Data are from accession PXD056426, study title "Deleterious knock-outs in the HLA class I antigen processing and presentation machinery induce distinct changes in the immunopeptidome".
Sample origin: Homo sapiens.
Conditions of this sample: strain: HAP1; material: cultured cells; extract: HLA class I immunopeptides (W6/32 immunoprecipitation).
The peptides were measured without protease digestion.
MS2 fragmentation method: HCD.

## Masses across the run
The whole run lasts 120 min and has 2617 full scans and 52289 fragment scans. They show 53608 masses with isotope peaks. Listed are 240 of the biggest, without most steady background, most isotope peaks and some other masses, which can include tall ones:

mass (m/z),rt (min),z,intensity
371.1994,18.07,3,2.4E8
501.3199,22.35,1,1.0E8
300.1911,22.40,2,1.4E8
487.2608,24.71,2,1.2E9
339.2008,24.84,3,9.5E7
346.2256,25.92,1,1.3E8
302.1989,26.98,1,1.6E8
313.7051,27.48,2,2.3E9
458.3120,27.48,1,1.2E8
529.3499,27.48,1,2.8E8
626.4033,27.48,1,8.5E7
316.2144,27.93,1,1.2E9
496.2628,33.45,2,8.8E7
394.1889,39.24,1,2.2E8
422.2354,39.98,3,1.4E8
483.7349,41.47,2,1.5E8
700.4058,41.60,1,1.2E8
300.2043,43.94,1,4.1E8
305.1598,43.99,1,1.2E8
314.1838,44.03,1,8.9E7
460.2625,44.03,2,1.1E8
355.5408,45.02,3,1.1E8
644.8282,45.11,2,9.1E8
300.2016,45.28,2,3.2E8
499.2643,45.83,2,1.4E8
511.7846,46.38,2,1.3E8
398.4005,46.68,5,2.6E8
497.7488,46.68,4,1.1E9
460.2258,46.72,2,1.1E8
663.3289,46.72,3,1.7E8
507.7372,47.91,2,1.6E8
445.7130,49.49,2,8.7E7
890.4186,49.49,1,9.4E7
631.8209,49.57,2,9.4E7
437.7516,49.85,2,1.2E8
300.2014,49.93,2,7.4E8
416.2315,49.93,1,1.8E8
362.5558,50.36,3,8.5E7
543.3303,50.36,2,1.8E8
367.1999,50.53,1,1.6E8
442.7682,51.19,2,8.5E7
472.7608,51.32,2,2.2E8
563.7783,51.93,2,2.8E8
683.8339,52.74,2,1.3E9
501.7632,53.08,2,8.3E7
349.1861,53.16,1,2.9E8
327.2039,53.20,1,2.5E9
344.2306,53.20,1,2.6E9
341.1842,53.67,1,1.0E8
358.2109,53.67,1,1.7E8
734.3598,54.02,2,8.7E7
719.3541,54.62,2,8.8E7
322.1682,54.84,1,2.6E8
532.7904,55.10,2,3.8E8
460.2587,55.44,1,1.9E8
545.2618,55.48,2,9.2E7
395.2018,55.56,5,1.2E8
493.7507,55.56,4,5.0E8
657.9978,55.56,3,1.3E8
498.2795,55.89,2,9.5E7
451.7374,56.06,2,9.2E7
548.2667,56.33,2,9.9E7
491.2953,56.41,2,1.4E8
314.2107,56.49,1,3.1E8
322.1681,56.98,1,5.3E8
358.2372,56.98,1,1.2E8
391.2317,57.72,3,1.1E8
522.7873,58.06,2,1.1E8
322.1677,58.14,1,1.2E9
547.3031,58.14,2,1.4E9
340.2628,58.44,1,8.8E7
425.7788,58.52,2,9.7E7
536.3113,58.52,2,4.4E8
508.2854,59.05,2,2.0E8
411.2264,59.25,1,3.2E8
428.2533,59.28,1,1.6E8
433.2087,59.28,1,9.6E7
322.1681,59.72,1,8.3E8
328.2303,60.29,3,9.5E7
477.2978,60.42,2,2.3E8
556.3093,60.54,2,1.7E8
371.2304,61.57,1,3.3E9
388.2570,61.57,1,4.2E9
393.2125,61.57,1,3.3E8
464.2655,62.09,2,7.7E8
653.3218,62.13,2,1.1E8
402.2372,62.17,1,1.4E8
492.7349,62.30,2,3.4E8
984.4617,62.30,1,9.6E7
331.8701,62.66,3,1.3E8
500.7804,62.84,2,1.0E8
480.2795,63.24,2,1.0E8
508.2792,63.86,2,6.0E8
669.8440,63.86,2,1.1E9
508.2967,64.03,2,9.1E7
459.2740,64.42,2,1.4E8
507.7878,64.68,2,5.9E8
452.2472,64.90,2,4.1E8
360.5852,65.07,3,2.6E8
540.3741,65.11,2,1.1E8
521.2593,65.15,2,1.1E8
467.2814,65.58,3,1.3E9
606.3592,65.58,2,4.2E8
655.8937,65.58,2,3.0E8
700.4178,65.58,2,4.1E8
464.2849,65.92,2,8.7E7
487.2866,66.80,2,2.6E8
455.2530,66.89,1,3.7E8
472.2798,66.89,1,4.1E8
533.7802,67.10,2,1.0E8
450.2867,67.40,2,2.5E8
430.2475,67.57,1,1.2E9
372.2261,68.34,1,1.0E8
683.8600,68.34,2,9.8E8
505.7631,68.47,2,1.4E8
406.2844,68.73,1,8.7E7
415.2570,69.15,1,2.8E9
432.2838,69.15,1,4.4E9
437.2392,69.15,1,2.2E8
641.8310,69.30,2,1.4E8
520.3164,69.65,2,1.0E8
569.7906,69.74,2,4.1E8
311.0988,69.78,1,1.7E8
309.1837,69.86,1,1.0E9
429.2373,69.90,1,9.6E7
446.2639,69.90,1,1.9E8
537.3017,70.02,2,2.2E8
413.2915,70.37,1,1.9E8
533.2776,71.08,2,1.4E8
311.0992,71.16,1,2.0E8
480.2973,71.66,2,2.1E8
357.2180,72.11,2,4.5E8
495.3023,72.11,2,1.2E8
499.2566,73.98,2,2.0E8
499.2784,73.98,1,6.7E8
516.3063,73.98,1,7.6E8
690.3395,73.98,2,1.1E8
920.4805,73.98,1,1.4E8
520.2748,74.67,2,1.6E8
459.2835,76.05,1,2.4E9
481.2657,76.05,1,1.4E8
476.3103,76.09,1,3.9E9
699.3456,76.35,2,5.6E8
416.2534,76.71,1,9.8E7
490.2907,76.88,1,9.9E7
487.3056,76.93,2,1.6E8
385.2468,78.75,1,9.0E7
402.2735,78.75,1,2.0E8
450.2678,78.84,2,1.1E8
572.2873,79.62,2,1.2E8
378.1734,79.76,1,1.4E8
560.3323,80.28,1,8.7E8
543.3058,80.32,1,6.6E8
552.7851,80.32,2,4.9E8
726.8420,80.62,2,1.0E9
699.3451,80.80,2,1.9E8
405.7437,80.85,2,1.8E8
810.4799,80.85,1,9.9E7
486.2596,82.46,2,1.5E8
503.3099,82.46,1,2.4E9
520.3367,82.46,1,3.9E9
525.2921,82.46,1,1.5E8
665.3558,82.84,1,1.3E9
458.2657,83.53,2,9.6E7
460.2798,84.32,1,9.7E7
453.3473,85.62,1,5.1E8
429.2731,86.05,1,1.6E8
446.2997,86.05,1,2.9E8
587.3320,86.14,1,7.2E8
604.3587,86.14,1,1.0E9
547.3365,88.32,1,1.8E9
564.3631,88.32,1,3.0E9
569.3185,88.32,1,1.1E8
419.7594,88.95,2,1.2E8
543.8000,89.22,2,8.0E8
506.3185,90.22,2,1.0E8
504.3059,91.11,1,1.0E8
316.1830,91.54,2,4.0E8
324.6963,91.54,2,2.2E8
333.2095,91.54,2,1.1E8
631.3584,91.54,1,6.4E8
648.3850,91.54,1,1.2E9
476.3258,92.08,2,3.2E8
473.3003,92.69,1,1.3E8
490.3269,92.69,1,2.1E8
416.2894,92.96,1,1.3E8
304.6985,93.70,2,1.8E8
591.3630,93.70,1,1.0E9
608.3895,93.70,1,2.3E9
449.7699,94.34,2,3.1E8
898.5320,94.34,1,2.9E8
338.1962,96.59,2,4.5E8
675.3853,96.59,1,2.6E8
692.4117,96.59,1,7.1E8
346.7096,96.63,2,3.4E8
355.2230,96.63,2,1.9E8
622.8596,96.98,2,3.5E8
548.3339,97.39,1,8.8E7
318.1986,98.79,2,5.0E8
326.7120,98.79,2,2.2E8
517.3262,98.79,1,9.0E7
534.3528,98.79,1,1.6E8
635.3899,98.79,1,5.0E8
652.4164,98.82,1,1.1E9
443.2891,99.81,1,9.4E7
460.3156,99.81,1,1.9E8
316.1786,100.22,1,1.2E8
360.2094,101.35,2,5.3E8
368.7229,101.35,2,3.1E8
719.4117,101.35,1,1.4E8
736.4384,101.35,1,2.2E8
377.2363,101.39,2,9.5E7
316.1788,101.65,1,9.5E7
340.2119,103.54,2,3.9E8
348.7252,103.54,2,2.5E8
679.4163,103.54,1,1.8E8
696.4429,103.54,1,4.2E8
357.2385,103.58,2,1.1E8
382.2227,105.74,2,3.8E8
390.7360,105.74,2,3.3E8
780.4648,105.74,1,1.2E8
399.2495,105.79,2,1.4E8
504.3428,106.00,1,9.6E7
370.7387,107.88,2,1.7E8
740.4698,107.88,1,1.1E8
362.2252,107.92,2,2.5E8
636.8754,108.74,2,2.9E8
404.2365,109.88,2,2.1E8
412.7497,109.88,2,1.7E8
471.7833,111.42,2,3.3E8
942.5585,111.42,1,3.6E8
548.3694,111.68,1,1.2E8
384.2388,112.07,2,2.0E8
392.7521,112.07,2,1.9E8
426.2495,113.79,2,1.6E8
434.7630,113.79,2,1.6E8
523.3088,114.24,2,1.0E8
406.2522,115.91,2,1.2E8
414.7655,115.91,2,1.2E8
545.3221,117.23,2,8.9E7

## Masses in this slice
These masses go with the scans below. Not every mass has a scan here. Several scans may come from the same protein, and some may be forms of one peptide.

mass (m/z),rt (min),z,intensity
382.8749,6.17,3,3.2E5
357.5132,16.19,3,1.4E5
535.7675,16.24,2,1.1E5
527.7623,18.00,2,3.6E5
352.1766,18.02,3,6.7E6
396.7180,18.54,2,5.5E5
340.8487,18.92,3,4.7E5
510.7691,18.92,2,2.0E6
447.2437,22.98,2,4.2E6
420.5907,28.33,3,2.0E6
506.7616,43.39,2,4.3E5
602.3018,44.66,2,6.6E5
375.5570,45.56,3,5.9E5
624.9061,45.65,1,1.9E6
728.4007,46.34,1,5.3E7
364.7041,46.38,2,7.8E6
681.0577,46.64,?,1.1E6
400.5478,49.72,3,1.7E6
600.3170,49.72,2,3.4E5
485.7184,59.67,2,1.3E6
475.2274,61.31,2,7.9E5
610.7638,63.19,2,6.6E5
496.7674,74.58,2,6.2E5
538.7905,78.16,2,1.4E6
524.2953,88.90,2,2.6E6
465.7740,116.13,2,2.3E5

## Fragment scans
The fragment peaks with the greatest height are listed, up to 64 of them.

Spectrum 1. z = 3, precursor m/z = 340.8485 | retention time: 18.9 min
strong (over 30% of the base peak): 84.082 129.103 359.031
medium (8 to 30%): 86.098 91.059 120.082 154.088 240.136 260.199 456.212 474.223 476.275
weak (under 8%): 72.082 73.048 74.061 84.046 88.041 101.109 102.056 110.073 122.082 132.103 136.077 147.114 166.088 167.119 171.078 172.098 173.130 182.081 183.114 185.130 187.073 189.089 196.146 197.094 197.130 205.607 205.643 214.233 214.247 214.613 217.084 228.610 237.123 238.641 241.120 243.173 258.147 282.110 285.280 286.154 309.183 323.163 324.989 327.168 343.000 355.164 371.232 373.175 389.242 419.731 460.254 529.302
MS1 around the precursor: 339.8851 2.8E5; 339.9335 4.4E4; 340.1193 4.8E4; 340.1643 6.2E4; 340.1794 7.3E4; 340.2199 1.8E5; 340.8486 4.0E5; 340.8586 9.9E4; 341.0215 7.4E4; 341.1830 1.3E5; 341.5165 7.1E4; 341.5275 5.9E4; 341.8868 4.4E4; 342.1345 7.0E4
Assigned peaks:
y1 +L: 132.10
y2 +K: 260.20
y3 +E: 389.24
y4 +S: 476.28
y4 2+: 238.64
b2 +KE: 258.15
b3 +D: 373.18
b4 +T: 474.22
y2-NH3: 243.17
y3-H2O: 371.23
y5-H2O: 529.30
b2-H2O: 240.14
b2-NH3: 241.12
b3-H2O: 355.16
b4-H2O: 456.21
b4-H2O 2+: 228.61
a1: 101.11
imm. T: 74.06
imm. E-H2O: 84.05
imm. K-NH3: 84.08
imm. L/I: 86.10
imm. D: 88.04
imm. E: 102.06
Best candidate: KEDTASEKL
Conf.: 99%
Source protein: EEIG family member 2 (EEIG2, Q5T8I3)

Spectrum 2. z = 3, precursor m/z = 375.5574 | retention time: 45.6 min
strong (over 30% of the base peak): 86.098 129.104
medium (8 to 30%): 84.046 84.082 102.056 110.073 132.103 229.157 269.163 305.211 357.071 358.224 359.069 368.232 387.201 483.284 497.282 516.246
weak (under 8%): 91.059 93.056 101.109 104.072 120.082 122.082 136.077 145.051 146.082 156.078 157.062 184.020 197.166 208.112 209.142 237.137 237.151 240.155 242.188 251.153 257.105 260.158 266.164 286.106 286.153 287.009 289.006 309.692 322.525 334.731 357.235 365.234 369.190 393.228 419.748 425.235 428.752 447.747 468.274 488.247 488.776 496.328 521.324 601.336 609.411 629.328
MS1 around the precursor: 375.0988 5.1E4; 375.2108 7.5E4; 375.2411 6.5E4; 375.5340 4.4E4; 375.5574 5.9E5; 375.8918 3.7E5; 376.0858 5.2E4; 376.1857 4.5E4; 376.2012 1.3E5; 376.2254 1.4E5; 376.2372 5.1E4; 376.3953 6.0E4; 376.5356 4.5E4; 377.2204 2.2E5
Assigned peaks:
y1 +L: 132.10
y2 +H: 269.16
y3 +V: 368.23
y4 +K: 496.33
y5 +L: 609.41
y5 2+: 305.21
b2 +RE: 286.15
b3 +T: 387.20
b4 +E: 516.25
b5 +L: 629.33
b7 2+ +KV: 428.75
b8 2+ +H: 497.28
y2-H2O: 251.15
y4-NH3 2+: 240.16
b3-H2O: 369.19
b7-H2O 2+: 419.75
a4: 488.25
a5: 601.34
internal VH-CO: 209.14
internal VH: 237.14
internal LK: 242.19
internal KVH: 365.23
imm. E-H2O: 84.05
imm. K-NH3: 84.08
imm. L/I: 86.10
imm. K: 101.11
imm. E: 102.06
imm. H: 110.07
Best candidate: RETELKVHL
Conf.: 99%
Source protein: Microtubule cross-linking factor 2 (MTCL2, O94964)

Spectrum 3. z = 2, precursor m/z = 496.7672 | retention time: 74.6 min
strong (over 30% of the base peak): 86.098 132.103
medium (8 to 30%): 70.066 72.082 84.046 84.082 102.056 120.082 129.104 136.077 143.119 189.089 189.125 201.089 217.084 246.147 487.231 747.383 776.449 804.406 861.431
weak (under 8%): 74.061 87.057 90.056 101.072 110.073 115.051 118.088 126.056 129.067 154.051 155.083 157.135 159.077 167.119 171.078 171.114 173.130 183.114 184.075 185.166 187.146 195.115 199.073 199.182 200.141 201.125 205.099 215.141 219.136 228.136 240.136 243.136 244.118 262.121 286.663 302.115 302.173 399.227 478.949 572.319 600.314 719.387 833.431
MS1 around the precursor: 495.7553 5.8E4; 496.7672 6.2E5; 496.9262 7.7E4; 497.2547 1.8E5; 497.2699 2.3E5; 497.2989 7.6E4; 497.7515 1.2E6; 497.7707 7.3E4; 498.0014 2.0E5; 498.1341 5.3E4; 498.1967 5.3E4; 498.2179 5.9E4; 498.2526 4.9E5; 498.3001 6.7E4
Assigned peaks:
y1 +L: 132.10
y2 +G: 189.13
y3 +G: 246.15
y7: 776.45
b2 +SE: 217.08
b4 +NR: 487.23
b4 2+: 244.12
b5 +I: 600.31
b6 +F: 747.38
b7 +G: 804.41
b8 +G: 861.43
y2-H2O: 171.11
y3-H2O: 228.14
b2-H2O: 199.07
a2: 189.09
a5: 572.32
a6: 719.39
a8: 833.43
internal GG: 115.05
internal FG: 205.10
internal FGG: 262.12
imm. E-H2O: 84.05
imm. L/I: 86.10
imm. N: 87.06
imm. E: 102.06
imm. F: 120.08
Best candidate: SENRIFGGL
Conf.: 99%
Source protein: Acidic leucine-rich nuclear phosphoprotein 32 family member B (ANP32B, Q92688)

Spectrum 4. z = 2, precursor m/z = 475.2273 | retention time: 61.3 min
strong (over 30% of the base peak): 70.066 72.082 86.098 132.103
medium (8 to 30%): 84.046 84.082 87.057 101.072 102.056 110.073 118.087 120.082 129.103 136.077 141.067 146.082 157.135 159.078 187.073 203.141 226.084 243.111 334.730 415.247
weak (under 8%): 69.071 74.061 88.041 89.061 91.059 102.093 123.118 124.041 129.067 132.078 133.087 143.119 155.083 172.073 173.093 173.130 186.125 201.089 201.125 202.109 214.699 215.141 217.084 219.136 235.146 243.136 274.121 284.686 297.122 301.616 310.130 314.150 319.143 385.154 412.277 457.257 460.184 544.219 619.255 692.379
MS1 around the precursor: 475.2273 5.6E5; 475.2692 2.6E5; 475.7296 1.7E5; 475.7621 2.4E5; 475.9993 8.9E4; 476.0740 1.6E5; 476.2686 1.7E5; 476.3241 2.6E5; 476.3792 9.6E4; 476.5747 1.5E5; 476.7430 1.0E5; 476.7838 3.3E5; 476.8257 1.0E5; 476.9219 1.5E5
Assigned peaks:
y1 +I: 132.10
y2 +A: 203.14
b2 +GE: 187.07
b6: 619.26
a2: 159.08
internal NQA: 314.15
internal NGF: 319.14
imm. E-H2O: 84.05
imm. L/I: 86.10
imm. N: 87.06
imm. Q: 101.07
imm. E: 102.06
imm. F: 120.08
Best candidate: GENGFNQAI
Conf.: 98%
Source protein: Eukaryotic peptide chain release factor subunit 1 (ETF1, P62495)

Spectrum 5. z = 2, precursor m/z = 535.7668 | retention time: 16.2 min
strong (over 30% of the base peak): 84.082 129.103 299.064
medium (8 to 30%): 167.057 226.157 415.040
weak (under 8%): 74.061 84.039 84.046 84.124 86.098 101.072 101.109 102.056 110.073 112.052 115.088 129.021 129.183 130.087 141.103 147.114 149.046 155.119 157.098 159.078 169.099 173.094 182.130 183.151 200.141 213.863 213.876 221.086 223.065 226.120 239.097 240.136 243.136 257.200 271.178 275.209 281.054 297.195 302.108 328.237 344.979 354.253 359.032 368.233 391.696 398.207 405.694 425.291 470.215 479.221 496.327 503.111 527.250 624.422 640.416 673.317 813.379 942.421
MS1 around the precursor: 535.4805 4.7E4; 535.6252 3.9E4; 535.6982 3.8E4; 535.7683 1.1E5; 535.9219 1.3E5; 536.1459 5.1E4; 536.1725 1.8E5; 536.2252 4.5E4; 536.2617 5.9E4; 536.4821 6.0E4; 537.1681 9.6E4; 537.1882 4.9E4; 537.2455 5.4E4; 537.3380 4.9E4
Assigned peaks:
y3 +HEL: 398.21
y4 +E: 527.25
y7 +TGQ: 813.38
y8 +E: 942.42
b6: 673.32
b7 2+ +H: 405.69
b8 2+ +E: 470.22
y2-H2O: 243.14
b2-H2O: 240.14
a1: 101.11
imm. T: 74.06
imm. E-H2O: 84.05
imm. K-NH3: 84.08
imm. L/I: 86.10
imm. Q: 101.07
imm. E: 102.06
imm. H: 110.07
Best candidate: KETGQEHEL
Conf.: 90%
Source protein: Eukaryotic peptide chain release factor subunit 1 (ETF1, P62495)

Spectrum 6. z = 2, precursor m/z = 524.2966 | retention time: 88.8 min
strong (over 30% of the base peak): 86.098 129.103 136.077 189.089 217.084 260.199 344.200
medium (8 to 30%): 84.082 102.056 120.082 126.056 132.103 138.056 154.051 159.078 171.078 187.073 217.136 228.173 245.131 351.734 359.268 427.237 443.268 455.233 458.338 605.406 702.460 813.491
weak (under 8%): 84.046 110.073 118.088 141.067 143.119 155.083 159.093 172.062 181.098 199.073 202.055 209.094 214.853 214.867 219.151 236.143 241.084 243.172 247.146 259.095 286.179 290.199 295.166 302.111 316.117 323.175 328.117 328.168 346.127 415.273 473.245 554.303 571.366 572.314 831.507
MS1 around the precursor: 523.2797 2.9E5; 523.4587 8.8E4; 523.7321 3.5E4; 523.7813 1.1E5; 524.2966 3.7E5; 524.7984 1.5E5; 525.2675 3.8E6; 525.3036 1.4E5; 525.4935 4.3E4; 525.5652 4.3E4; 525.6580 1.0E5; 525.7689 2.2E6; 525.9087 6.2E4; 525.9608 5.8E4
Assigned peaks:
y1 +L: 132.10
y2 +K: 260.20
y3 +V: 359.27
y4 +V: 458.34
y5 +F: 605.41
y6 +P: 702.46
y6 2+: 351.73
y7 +E: 831.51
b2 +SE: 217.08
b3 +E: 346.13
y2-NH3: 243.17
y7-H2O: 813.49
b2-H2O: 199.07
b3-H2O: 328.12
a2: 189.09
internal PF-CO: 217.14
internal FV-CO: 219.15
internal VK: 228.17
internal EE-H2O: 241.08
internal PF: 245.13
internal FV: 247.15
internal EE: 259.10
internal PFV: 344.20
internal PFVV: 443.27
internal EPFV: 473.25
internal PFVVK: 571.37
imm. E-H2O: 84.05
imm. K-NH3: 84.08
imm. L/I: 86.10
imm. E: 102.06
imm. F: 120.08
Best candidate: SEEPFVVKL
Conf.: 99%
Source protein: Exonuclease 3'-5' domain-containing protein 2 (EXD2, Q9NVH0)

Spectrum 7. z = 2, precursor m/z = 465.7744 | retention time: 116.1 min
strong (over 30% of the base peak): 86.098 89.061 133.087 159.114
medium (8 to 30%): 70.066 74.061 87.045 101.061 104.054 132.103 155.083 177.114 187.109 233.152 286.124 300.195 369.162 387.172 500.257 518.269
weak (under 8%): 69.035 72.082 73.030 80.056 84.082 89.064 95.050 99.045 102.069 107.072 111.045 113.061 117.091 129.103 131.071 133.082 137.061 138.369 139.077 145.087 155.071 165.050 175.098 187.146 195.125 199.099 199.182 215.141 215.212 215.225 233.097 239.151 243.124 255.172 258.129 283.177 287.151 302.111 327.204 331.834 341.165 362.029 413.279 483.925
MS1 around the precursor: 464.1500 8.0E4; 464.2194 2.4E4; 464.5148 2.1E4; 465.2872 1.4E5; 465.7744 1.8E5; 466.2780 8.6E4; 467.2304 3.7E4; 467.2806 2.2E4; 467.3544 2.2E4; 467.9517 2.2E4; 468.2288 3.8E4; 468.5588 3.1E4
Assigned peaks:
y1 +L: 132.10
y2 +T: 233.15
y5 +PGM: 518.27
b2 +SV: 187.11
b3 +I: 300.20
b4 +I: 413.28
y2-H2O: 215.14
y5-H2O: 500.26
a2: 159.11
internal PGM: 286.12
internal PGMT: 387.17
imm. P: 70.07
imm. V: 72.08
imm. T: 74.06
imm. L/I: 86.10
imm. M: 104.05
Best candidate: SVIIPGMTL
Conf.: 99%
Source protein: Tubby-related protein 3 (TULP3, O75386)

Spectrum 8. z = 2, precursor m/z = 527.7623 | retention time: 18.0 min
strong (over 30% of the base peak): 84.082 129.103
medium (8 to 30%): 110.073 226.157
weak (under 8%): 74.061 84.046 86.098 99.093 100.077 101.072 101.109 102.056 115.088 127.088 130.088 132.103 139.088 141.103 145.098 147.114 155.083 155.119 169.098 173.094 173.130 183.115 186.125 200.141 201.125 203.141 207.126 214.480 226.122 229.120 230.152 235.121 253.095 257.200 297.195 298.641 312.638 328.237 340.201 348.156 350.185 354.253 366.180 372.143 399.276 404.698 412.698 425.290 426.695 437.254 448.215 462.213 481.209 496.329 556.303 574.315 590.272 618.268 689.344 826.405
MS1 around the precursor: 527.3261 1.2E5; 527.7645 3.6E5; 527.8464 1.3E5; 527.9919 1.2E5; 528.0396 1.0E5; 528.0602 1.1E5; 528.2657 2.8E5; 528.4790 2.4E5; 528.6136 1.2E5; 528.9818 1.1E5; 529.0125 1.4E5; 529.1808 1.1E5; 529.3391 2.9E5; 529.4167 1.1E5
Assigned peaks:
y1 +L: 132.10
y2 +A: 203.14
y3 +H: 340.20
y4 +P: 437.25
y5 +H: 574.32
y6 +D: 689.34
y7 +H: 826.41
b2 +VE: 229.12
b3 +H: 366.18
b4 +D: 481.21
b5 +H: 618.27
b7 2+ +PH: 426.70
b8 2+ +A: 462.21
y7-H2O 2+: 404.70
a2: 201.13
a5: 590.27
imm. E-H2O: 84.05
imm. L/I: 86.10
imm. E: 102.06
imm. H: 110.07
Best candidate: VEHDHPHAL
Conf.: 99%
Source protein: Serine/threonine-protein kinase RIO1 (RIOK1, Q9BRS2)

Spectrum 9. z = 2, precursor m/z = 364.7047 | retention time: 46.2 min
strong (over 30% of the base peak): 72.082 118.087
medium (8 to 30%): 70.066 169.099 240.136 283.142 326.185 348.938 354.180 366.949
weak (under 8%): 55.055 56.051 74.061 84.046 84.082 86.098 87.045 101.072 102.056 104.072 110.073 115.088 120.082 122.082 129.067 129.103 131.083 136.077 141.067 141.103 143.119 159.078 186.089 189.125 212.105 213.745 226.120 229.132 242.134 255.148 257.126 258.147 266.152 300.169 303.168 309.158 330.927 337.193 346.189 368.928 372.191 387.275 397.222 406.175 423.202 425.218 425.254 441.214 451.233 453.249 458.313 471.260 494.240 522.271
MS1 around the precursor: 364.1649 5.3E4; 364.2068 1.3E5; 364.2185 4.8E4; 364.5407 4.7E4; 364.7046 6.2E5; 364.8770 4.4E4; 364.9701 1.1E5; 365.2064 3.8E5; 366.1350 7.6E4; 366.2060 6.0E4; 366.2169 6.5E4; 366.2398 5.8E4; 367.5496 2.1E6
Assigned peaks:
y1 +V: 118.09
y2 +A: 189.13
y4 +GG: 303.17
y6 +PA: 471.26
b2 +AS: 159.08
b3 +V: 258.15
b2-H2O: 141.07
b3-H2O: 240.14
b4-H2O: 337.19
b7-H2O: 522.27
a2: 131.08
internal AG-CO: 101.07
internal AG: 129.07
internal PA-CO: 141.10
internal PA: 169.10
internal AGG: 186.09
internal PAG: 226.12
internal AGGA: 257.13
internal PAGG: 283.14
internal PAGGA: 354.18
imm. P: 70.07
imm. V: 72.08
Best candidate: ASVPAGGAV
Conf.: 95%
Source protein: Large ribosomal subunit protein P2 (RPLP2, P05387)

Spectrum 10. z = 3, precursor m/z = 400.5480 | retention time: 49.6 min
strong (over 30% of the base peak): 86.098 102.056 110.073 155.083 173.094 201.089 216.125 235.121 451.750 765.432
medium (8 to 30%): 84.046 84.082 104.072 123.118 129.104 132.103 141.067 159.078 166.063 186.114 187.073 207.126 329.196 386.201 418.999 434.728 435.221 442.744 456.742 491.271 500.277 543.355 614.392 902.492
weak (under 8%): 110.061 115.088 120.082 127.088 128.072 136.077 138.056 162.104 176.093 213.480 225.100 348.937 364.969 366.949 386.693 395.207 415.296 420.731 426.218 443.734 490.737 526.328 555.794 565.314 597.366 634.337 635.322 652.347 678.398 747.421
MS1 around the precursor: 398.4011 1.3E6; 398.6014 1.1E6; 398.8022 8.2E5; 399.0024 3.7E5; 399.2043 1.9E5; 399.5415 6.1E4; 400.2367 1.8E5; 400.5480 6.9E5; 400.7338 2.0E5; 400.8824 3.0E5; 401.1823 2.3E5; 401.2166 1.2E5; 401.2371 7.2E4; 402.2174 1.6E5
Assigned peaks:
y1 +L: 132.10
y4 +RYN: 565.31
y5 +L: 678.40
y6 +S: 765.43
y7 +H: 902.49
y7 2+: 451.75
y8 2+ +P: 500.28
b2 +AE: 201.09
b6: 635.32
y6-H2O: 747.42
y7-H2O 2+: 442.74
y8-H2O 2+: 491.27
y9-H2O 2+: 555.79
a2: 173.09
internal PH-CO: 207.13
internal HS: 225.10
internal PH: 235.12
imm. E-H2O: 84.05
imm. L/I: 86.10
imm. E: 102.06
imm. H: 110.07
imm. Y: 136.08
Best candidate: AEPHSLRYNL
Conf.: 99%
Source protein: MHC class I polypeptide-related sequence A (MICA, Q29983) (or a close relative)

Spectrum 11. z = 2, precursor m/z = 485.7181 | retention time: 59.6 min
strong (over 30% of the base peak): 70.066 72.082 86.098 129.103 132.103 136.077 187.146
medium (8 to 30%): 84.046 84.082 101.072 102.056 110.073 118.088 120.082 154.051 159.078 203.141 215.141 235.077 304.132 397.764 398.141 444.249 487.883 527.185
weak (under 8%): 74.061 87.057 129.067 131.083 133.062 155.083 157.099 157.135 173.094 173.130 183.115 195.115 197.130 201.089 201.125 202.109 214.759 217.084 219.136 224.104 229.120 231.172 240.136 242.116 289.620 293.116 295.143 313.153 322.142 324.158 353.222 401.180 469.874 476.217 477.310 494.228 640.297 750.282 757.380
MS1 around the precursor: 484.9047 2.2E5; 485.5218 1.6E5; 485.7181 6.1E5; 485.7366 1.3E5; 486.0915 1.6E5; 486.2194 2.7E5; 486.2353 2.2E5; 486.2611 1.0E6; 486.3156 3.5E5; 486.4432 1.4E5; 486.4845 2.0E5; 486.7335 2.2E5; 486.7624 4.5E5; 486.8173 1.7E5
Assigned peaks:
y1 +L: 132.10
y2 +A: 203.14
y5 +PGS: 444.25
b2 +SM[+15.9949]: 235.08
b3 +Y: 398.14
b4 +E: 527.19
b7-H2O: 750.28
internal SA-CO: 131.08
internal PG: 155.08
internal SA: 159.08
internal PGS-H2O: 224.10
internal PGS: 242.12
internal YE: 293.12
internal PGSA: 313.15
imm. P: 70.07
imm. E-H2O: 84.05
imm. L/I: 86.10
imm. E: 102.06
imm. Y: 136.08
Best candidate: SM[+15.9949]YEPGSAL
Conf.: 99%
Source protein: ARF GTPase-activating protein GIT1 (GIT1, Q9Y2X7)

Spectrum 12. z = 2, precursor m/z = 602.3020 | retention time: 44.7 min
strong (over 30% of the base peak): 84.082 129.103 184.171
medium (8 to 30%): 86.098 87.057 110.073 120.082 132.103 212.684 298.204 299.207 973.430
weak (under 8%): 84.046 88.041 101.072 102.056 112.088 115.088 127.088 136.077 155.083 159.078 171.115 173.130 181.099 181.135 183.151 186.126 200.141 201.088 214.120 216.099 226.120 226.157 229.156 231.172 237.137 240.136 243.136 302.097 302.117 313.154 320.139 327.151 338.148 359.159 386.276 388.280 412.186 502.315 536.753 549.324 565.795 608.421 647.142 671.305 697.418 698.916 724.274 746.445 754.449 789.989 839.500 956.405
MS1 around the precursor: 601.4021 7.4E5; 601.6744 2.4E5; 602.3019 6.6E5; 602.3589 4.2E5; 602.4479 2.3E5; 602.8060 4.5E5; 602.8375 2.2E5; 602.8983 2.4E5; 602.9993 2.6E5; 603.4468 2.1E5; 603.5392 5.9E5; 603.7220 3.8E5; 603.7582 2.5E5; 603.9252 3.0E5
Assigned peaks:
y1 +L: 132.10
y2 +V: 231.17
b3 +KDD: 359.16
b6 +PSQ: 671.31
b9 +STN: 973.43
b10 2+ +V: 536.75
b2-H2O: 226.12
b6-H2O 2+: 327.15
b9-NH3: 956.41
imm. Q-NH3: 84.05
imm. K-NH3: 84.08
imm. L/I: 86.10
imm. N: 87.06
imm. D: 88.04
imm. Q: 101.07
Best candidate: KDDPSQSTNVL
Conf.: 90%
Source protein: Immunoglobulin G-binding protein A (spa, P38507, Staphylococcus aureus), a common contaminant

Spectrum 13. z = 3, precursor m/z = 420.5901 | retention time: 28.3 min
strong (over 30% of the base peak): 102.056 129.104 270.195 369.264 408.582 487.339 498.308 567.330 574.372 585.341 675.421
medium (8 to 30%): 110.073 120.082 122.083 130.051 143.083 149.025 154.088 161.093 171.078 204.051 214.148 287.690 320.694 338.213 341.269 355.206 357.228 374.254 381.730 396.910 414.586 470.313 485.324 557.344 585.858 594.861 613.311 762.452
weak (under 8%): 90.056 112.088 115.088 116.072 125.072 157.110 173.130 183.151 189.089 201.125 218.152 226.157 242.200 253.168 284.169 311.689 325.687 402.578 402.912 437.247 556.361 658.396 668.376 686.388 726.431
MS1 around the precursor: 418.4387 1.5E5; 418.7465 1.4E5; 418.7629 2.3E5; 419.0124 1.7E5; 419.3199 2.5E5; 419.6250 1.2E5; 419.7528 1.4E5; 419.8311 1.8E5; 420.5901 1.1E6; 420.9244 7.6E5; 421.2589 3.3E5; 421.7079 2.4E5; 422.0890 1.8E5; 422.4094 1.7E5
Assigned peaks:
y1 +A: 90.06
y2 +K: 218.15
y3 +R: 374.25
y4 +L: 487.34
y5 +S: 574.37
y5 2+: 287.69
y6 +T: 675.42
y6 2+: 338.21
y7 +S: 762.45
y7 2+: 381.73
b2 +RL: 270.20
b3 +V: 369.26
b4 +E: 498.31
b5 +S: 585.34
b6 +T: 686.39
b10 2+: 585.86
y2-NH3: 201.13
y3-NH3: 357.23
y4-NH3: 470.31
y5-H2O: 556.36
y5-NH3: 557.34
y6-NH3: 658.40
y8-H2O 2+: 437.25
b2-NH3: 253.17
b5-H2O: 567.33
b5-H2O 2+: 284.17
b6-H2O: 668.38
a2: 242.20
a3: 341.27
precursor-H2O 3+: 414.59
internal ST-CO: 161.09
internal ST-H2O: 171.08
internal ST: 189.09
internal SLRK: 485.32
imm. E: 102.06
imm. R-NH3: 112.09
Best candidate: RLVESTSLRKA
Conf.: 99%
Source protein: DNA mismatch repair protein Mlh1 (MLH1, P40692)

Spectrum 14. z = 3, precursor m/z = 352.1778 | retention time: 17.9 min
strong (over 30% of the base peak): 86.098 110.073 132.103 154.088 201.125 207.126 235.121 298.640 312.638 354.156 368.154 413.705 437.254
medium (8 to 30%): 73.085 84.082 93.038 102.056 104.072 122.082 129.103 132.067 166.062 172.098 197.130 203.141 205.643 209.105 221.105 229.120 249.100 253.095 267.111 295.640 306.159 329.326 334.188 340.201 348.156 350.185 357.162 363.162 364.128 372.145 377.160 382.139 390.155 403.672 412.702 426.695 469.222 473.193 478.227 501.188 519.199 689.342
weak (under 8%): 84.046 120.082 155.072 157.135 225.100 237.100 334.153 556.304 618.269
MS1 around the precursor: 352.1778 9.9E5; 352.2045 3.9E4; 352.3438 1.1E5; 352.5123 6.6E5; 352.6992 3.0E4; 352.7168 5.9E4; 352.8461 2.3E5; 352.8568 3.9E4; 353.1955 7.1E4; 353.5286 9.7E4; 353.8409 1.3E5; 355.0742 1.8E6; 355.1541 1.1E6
The same neutral mass as scan 8, at another charge and at about the same time. Shared peaks include scan 8's b2, b5, b7 2+, y1, y2, y3, y4 and y6.
Assigned peaks:
y1 +L: 132.10
y2 +A: 203.14
y3 +H: 340.20
y4 +P: 437.25
y6 +DH: 689.34
y7 2+ +H: 413.71
y8 2+ +E: 478.23
b2 +VE: 229.12
b5 +HDH: 618.27
b7 2+ +PH: 426.70
y8-H2O 2+: 469.22
a2: 201.13
internal PHA: 306.16
internal EHD-H2O: 364.13
internal EHD: 382.14
internal HDH: 390.16
internal EHDH: 519.20
imm. E-H2O: 84.05
imm. L/I: 86.10
imm. E: 102.06
imm. H: 110.07
Best candidate: VEHDHPHAL
Conf.: 99%
Source protein: Serine/threonine-protein kinase RIO1 (RIOK1, Q9BRS2)

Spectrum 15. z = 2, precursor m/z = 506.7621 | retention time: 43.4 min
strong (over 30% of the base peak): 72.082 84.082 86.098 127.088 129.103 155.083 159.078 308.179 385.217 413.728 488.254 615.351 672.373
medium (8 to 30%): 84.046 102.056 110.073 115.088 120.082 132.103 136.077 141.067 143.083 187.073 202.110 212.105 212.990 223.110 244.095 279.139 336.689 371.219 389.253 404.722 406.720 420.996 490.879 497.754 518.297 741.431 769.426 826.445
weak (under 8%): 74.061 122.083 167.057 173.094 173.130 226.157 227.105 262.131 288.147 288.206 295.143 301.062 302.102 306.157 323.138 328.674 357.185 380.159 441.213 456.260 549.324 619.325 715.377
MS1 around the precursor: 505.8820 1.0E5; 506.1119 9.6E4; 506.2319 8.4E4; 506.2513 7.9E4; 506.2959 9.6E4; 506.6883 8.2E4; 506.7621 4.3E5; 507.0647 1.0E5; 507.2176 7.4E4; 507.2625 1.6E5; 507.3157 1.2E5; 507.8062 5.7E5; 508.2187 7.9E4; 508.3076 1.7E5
Assigned peaks:
y1 +L: 132.10
y2 +R: 288.21
y3 +T: 389.25
y4 +E: 518.30
y5 +P: 615.35
y5 2+: 308.18
y6 +G: 672.37
y6 2+: 336.69
y7 +P: 769.43
y7 2+: 385.22
y8 +G: 826.45
y8 2+: 413.73
b2 +GE: 187.07
b3 +G: 244.10
b9 2+: 441.21
y8-H2O 2+: 404.72
b4-H2O: 323.14
b5-H2O: 380.16
a2: 159.08
precursor-H2O 2+: 497.75
internal GP-CO: 127.09
internal GP: 155.08
internal GPG: 212.11
internal PE: 227.11
imm. T: 74.06
imm. E-H2O: 84.05
imm. L/I: 86.10
imm. E: 102.06
Best candidate: GEGPGPETRL
Conf.: 99%
Source protein: Serine/threonine-protein kinase LMTK1 (AATK, Q6ZMQ8)

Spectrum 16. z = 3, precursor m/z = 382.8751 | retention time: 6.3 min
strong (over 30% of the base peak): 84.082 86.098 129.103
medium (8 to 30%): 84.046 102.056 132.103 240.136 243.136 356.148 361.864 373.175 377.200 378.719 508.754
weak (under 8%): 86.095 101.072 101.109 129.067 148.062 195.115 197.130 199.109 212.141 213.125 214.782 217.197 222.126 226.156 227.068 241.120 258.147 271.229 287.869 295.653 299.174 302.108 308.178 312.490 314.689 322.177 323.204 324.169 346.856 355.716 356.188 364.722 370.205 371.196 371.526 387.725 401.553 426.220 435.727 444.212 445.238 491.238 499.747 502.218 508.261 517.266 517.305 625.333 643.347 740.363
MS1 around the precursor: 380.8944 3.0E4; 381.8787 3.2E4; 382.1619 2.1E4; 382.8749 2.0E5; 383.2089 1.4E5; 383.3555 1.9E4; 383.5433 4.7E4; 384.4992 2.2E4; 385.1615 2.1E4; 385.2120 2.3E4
Assigned peaks:
y1 +L: 132.10
y4 +KQE: 517.31
y5 2+ +K: 323.20
y6 2+ +E: 387.73
y7 2+ +D: 445.24
b2 +KE: 258.15
b3 +D: 373.18
b4 +E: 502.22
b8 2+: 508.26
y2-H2O: 243.14
y3-H2O: 371.20
y5-NH3 2+: 314.69
y6-H2O 2+: 378.72
b2-H2O: 240.14
b2-NH3: 241.12
b3-NH3: 356.15
b8-NH3 2+: 499.75
a1: 101.11
precursor-NH3 3+: 377.20
imm. E-H2O: 84.05
imm. K-NH3: 84.08
imm. L/I: 86.10
imm. Q: 101.07
imm. E: 102.06
Best candidate: KEDEKKQEL
Conf.: 99%
Source protein: Protein FAM13A (FAM13A, O94988)

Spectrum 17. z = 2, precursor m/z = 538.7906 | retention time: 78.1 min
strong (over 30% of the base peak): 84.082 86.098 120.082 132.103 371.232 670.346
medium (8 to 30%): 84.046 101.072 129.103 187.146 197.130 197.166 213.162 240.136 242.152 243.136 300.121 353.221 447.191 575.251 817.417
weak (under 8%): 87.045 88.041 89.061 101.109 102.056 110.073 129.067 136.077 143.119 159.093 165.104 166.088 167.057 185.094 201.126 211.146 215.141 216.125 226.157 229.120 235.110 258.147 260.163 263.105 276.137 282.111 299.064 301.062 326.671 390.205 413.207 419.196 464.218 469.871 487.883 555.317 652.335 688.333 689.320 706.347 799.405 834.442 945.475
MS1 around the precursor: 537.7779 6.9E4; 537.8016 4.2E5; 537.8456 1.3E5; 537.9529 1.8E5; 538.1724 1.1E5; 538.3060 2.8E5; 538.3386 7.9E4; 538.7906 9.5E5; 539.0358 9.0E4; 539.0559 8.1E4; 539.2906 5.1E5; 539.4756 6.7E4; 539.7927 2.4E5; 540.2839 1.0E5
Assigned peaks:
y1 +L: 132.10
y2 +Q: 260.16
y6: 706.35
b2 +KE: 258.15
b3 +L: 371.23
b5 +PS: 555.32
b6 +D: 670.35
b7 +F: 817.42
b8 +Q: 945.48
y2-H2O: 242.15
y2-NH3: 243.14
y3-NH3: 390.21
y6-H2O: 688.33
y6-NH3: 689.32
b2-H2O: 240.14
b3-H2O: 353.22
b6-H2O: 652.34
b6-H2O 2+: 326.67
b7-H2O: 799.41
a1: 101.11
internal PS: 185.09
internal LP: 211.15
internal DF-CO: 235.11
internal DF: 263.11
internal FQ: 276.14
internal PSD-H2O: 282.11
internal PSD: 300.12
internal LPSD: 413.21
internal PSDF: 447.19
internal PSDFQ: 575.25
imm. E-H2O: 84.05
imm. K-NH3: 84.08
imm. L/I: 86.10
imm. D: 88.04
imm. Q: 101.07
imm. E: 102.06
imm. F: 120.08
Best candidate: KELPSDFQL
Conf.: 99%
Source protein: Dual E2 ubiquitin-conjugating enzyme/E3 ubiquitin-protein ligase BIRC6 (BIRC6, Q9NR09)

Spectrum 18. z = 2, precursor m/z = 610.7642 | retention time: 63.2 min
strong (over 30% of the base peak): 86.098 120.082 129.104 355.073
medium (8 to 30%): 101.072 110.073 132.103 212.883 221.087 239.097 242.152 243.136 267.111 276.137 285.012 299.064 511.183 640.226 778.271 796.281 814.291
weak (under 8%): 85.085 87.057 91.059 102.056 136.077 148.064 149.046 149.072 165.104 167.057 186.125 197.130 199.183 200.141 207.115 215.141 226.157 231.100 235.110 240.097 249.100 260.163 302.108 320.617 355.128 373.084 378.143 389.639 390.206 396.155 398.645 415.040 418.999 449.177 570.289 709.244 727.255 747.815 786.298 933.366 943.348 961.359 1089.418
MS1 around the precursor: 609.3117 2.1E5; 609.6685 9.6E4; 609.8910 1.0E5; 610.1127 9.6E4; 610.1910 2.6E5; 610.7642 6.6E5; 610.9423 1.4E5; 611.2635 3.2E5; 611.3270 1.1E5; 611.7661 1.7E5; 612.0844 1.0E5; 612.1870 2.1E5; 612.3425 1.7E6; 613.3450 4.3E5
Assigned peaks:
y1 +L: 132.10
y2 +Q: 260.16
b2 +HE: 267.11
b3 +E: 396.16
b4 +D: 511.18
b5 +E: 640.23
b5 2+: 320.62
b6 +S: 727.26
b7 +S: 814.29
b8 +F: 961.36
b9 +Q: 1089.42
y2-H2O: 242.15
y2-NH3: 243.14
y3-NH3: 390.21
b2-H2O: 249.10
b3-H2O: 378.14
b6-H2O: 709.24
b6-H2O 2+: 355.13
b7-H2O: 796.28
b7-H2O 2+: 398.65
b8-H2O: 943.35
a7: 786.30
a8: 933.37
internal SF-CO: 207.12
internal SF: 235.11
internal FQ: 276.14
imm. L/I: 86.10
imm. Q: 101.07
imm. E: 102.06
imm. H: 110.07
imm. F: 120.08
Best candidate: HEEDESSFQL
Conf.: 99%
Source protein: Eukaryotic translation initiation factor 3 subunit D (EIF3D, O15371)

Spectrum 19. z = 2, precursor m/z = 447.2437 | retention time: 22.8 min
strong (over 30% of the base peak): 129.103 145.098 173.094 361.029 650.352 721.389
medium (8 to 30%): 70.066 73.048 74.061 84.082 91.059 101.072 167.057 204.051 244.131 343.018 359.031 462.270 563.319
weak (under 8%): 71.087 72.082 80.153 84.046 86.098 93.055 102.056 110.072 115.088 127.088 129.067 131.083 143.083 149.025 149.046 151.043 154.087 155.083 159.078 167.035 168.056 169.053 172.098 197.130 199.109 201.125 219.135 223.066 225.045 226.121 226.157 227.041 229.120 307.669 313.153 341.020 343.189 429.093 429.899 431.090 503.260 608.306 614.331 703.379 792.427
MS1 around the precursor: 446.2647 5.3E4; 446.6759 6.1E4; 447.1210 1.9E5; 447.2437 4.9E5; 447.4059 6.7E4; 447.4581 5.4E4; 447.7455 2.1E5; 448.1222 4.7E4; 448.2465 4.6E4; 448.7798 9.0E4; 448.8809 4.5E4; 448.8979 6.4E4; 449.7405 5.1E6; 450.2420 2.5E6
Assigned peaks:
y2 +SL: 219.14
y4 +SR: 462.27
y5 +T: 563.32
y6 +S: 650.35
y7 +A: 721.39
y8 +A: 792.43
b2 +TA: 173.09
b3 +A: 244.13
y2-H2O: 201.13
y7-H2O: 703.38
b2-H2O: 155.08
b3-H2O: 226.12
b4-H2O: 313.15
a1: 74.06
a2: 145.10
internal AA-CO: 115.09
internal AS-CO: 131.08
internal AA: 143.08
internal AS: 159.08
imm. L/I: 86.10
Best candidate: TAASTSRSL
Conf.: 99%
Source protein: Synaptosomal-associated protein 29 (SNAP29, O95721)

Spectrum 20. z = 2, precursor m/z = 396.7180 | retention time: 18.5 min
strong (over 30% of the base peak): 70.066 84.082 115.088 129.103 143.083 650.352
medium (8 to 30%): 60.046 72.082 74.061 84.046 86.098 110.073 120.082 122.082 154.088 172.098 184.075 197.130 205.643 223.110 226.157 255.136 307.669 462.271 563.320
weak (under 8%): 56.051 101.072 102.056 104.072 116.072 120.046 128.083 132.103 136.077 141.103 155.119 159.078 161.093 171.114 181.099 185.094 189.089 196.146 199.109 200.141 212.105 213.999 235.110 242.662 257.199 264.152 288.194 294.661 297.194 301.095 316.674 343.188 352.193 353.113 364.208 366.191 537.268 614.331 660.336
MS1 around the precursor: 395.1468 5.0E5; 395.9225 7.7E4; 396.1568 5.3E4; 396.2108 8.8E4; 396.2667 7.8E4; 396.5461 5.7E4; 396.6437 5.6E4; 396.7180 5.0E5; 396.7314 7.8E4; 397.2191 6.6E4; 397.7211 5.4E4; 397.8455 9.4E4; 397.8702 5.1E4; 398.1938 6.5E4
Relative to scan 19, this peptide measures about 101.05 Da lighter. The peaks in common include scan 19's y4, y5 and y6. Moved by the same mass: scan 19's b3 to 143.08 (b2 here).
Assigned peaks:
y1 +L: 132.10
y4 +SRS: 462.27
y5 +T: 563.32
y6 +S: 650.35
b2 +AA: 143.08
y6-H2O 2+: 316.67
y7-H2O 2+: 352.19
b3-H2O: 212.11
a2: 115.09
imm. S: 60.05
imm. T: 74.06
imm. L/I: 86.10
Best candidate: AASTSRSL
Conf.: 99%
Source protein: Synaptosomal-associated protein 29 (SNAP29, O95721)

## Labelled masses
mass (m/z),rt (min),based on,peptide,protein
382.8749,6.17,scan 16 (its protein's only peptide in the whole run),KEDEKKQEL,FAM13A (rests on one peptide)
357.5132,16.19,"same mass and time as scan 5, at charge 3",KETGQEHEL,ETF1
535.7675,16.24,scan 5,KETGQEHEL,ETF1
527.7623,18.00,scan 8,VEHDHPHAL,RIOK1
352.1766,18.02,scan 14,VEHDHPHAL,RIOK1
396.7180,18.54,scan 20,AASTSRSL,SNAP29
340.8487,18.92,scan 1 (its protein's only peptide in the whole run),KEDTASEKL,EEIG2 (rests on one peptide)
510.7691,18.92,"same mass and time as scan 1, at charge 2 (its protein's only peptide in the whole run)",KEDTASEKL,EEIG2 (rests on one peptide)
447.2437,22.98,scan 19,TAASTSRSL,SNAP29
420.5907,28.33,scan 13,RLVESTSLRKA,MLH1
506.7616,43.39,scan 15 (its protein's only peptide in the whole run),GEGPGPETRL,AATK (rests on one peptide)
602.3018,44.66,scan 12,KDDPSQSTNVL,"spa of Staphylococcus aureus, a contaminant"
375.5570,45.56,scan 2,RETELKVHL,MTCL2
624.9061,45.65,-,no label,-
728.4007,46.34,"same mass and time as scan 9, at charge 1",ASVPAGGAV,RPLP2
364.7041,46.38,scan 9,ASVPAGGAV,RPLP2
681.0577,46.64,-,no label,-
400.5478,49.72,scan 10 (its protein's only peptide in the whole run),AEPHSLRYNL,MICA (or a close relative) (rests on one peptide)
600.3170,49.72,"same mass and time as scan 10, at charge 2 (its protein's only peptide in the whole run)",AEPHSLRYNL,MICA (or a close relative) (rests on one peptide)
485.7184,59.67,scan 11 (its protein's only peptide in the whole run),SM[+15.9949]YEPGSAL,GIT1 (rests on one peptide)
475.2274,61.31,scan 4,GENGFNQAI,ETF1
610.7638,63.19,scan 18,HEEDESSFQL,EIF3D
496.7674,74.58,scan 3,SENRIFGGL,ANP32B
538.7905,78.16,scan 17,KELPSDFQL,BIRC6
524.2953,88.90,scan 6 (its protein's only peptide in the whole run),SEEPFVVKL,EXD2 (rests on one peptide)
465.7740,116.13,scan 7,SVIIPGMTL,TULP3

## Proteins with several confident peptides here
- Scans 4 and 5: 2 peptides of Eukaryotic peptide chain release factor subunit 1 (ETF1, P62495). These scans cover residues 260-268 and 360-368 of its 437 residues.
- Scans 19 and 20: 2 peptides of Synaptosomal-associated protein 29 (SNAP29, O95721). These scans cover residues 56-64 of its 258 residues.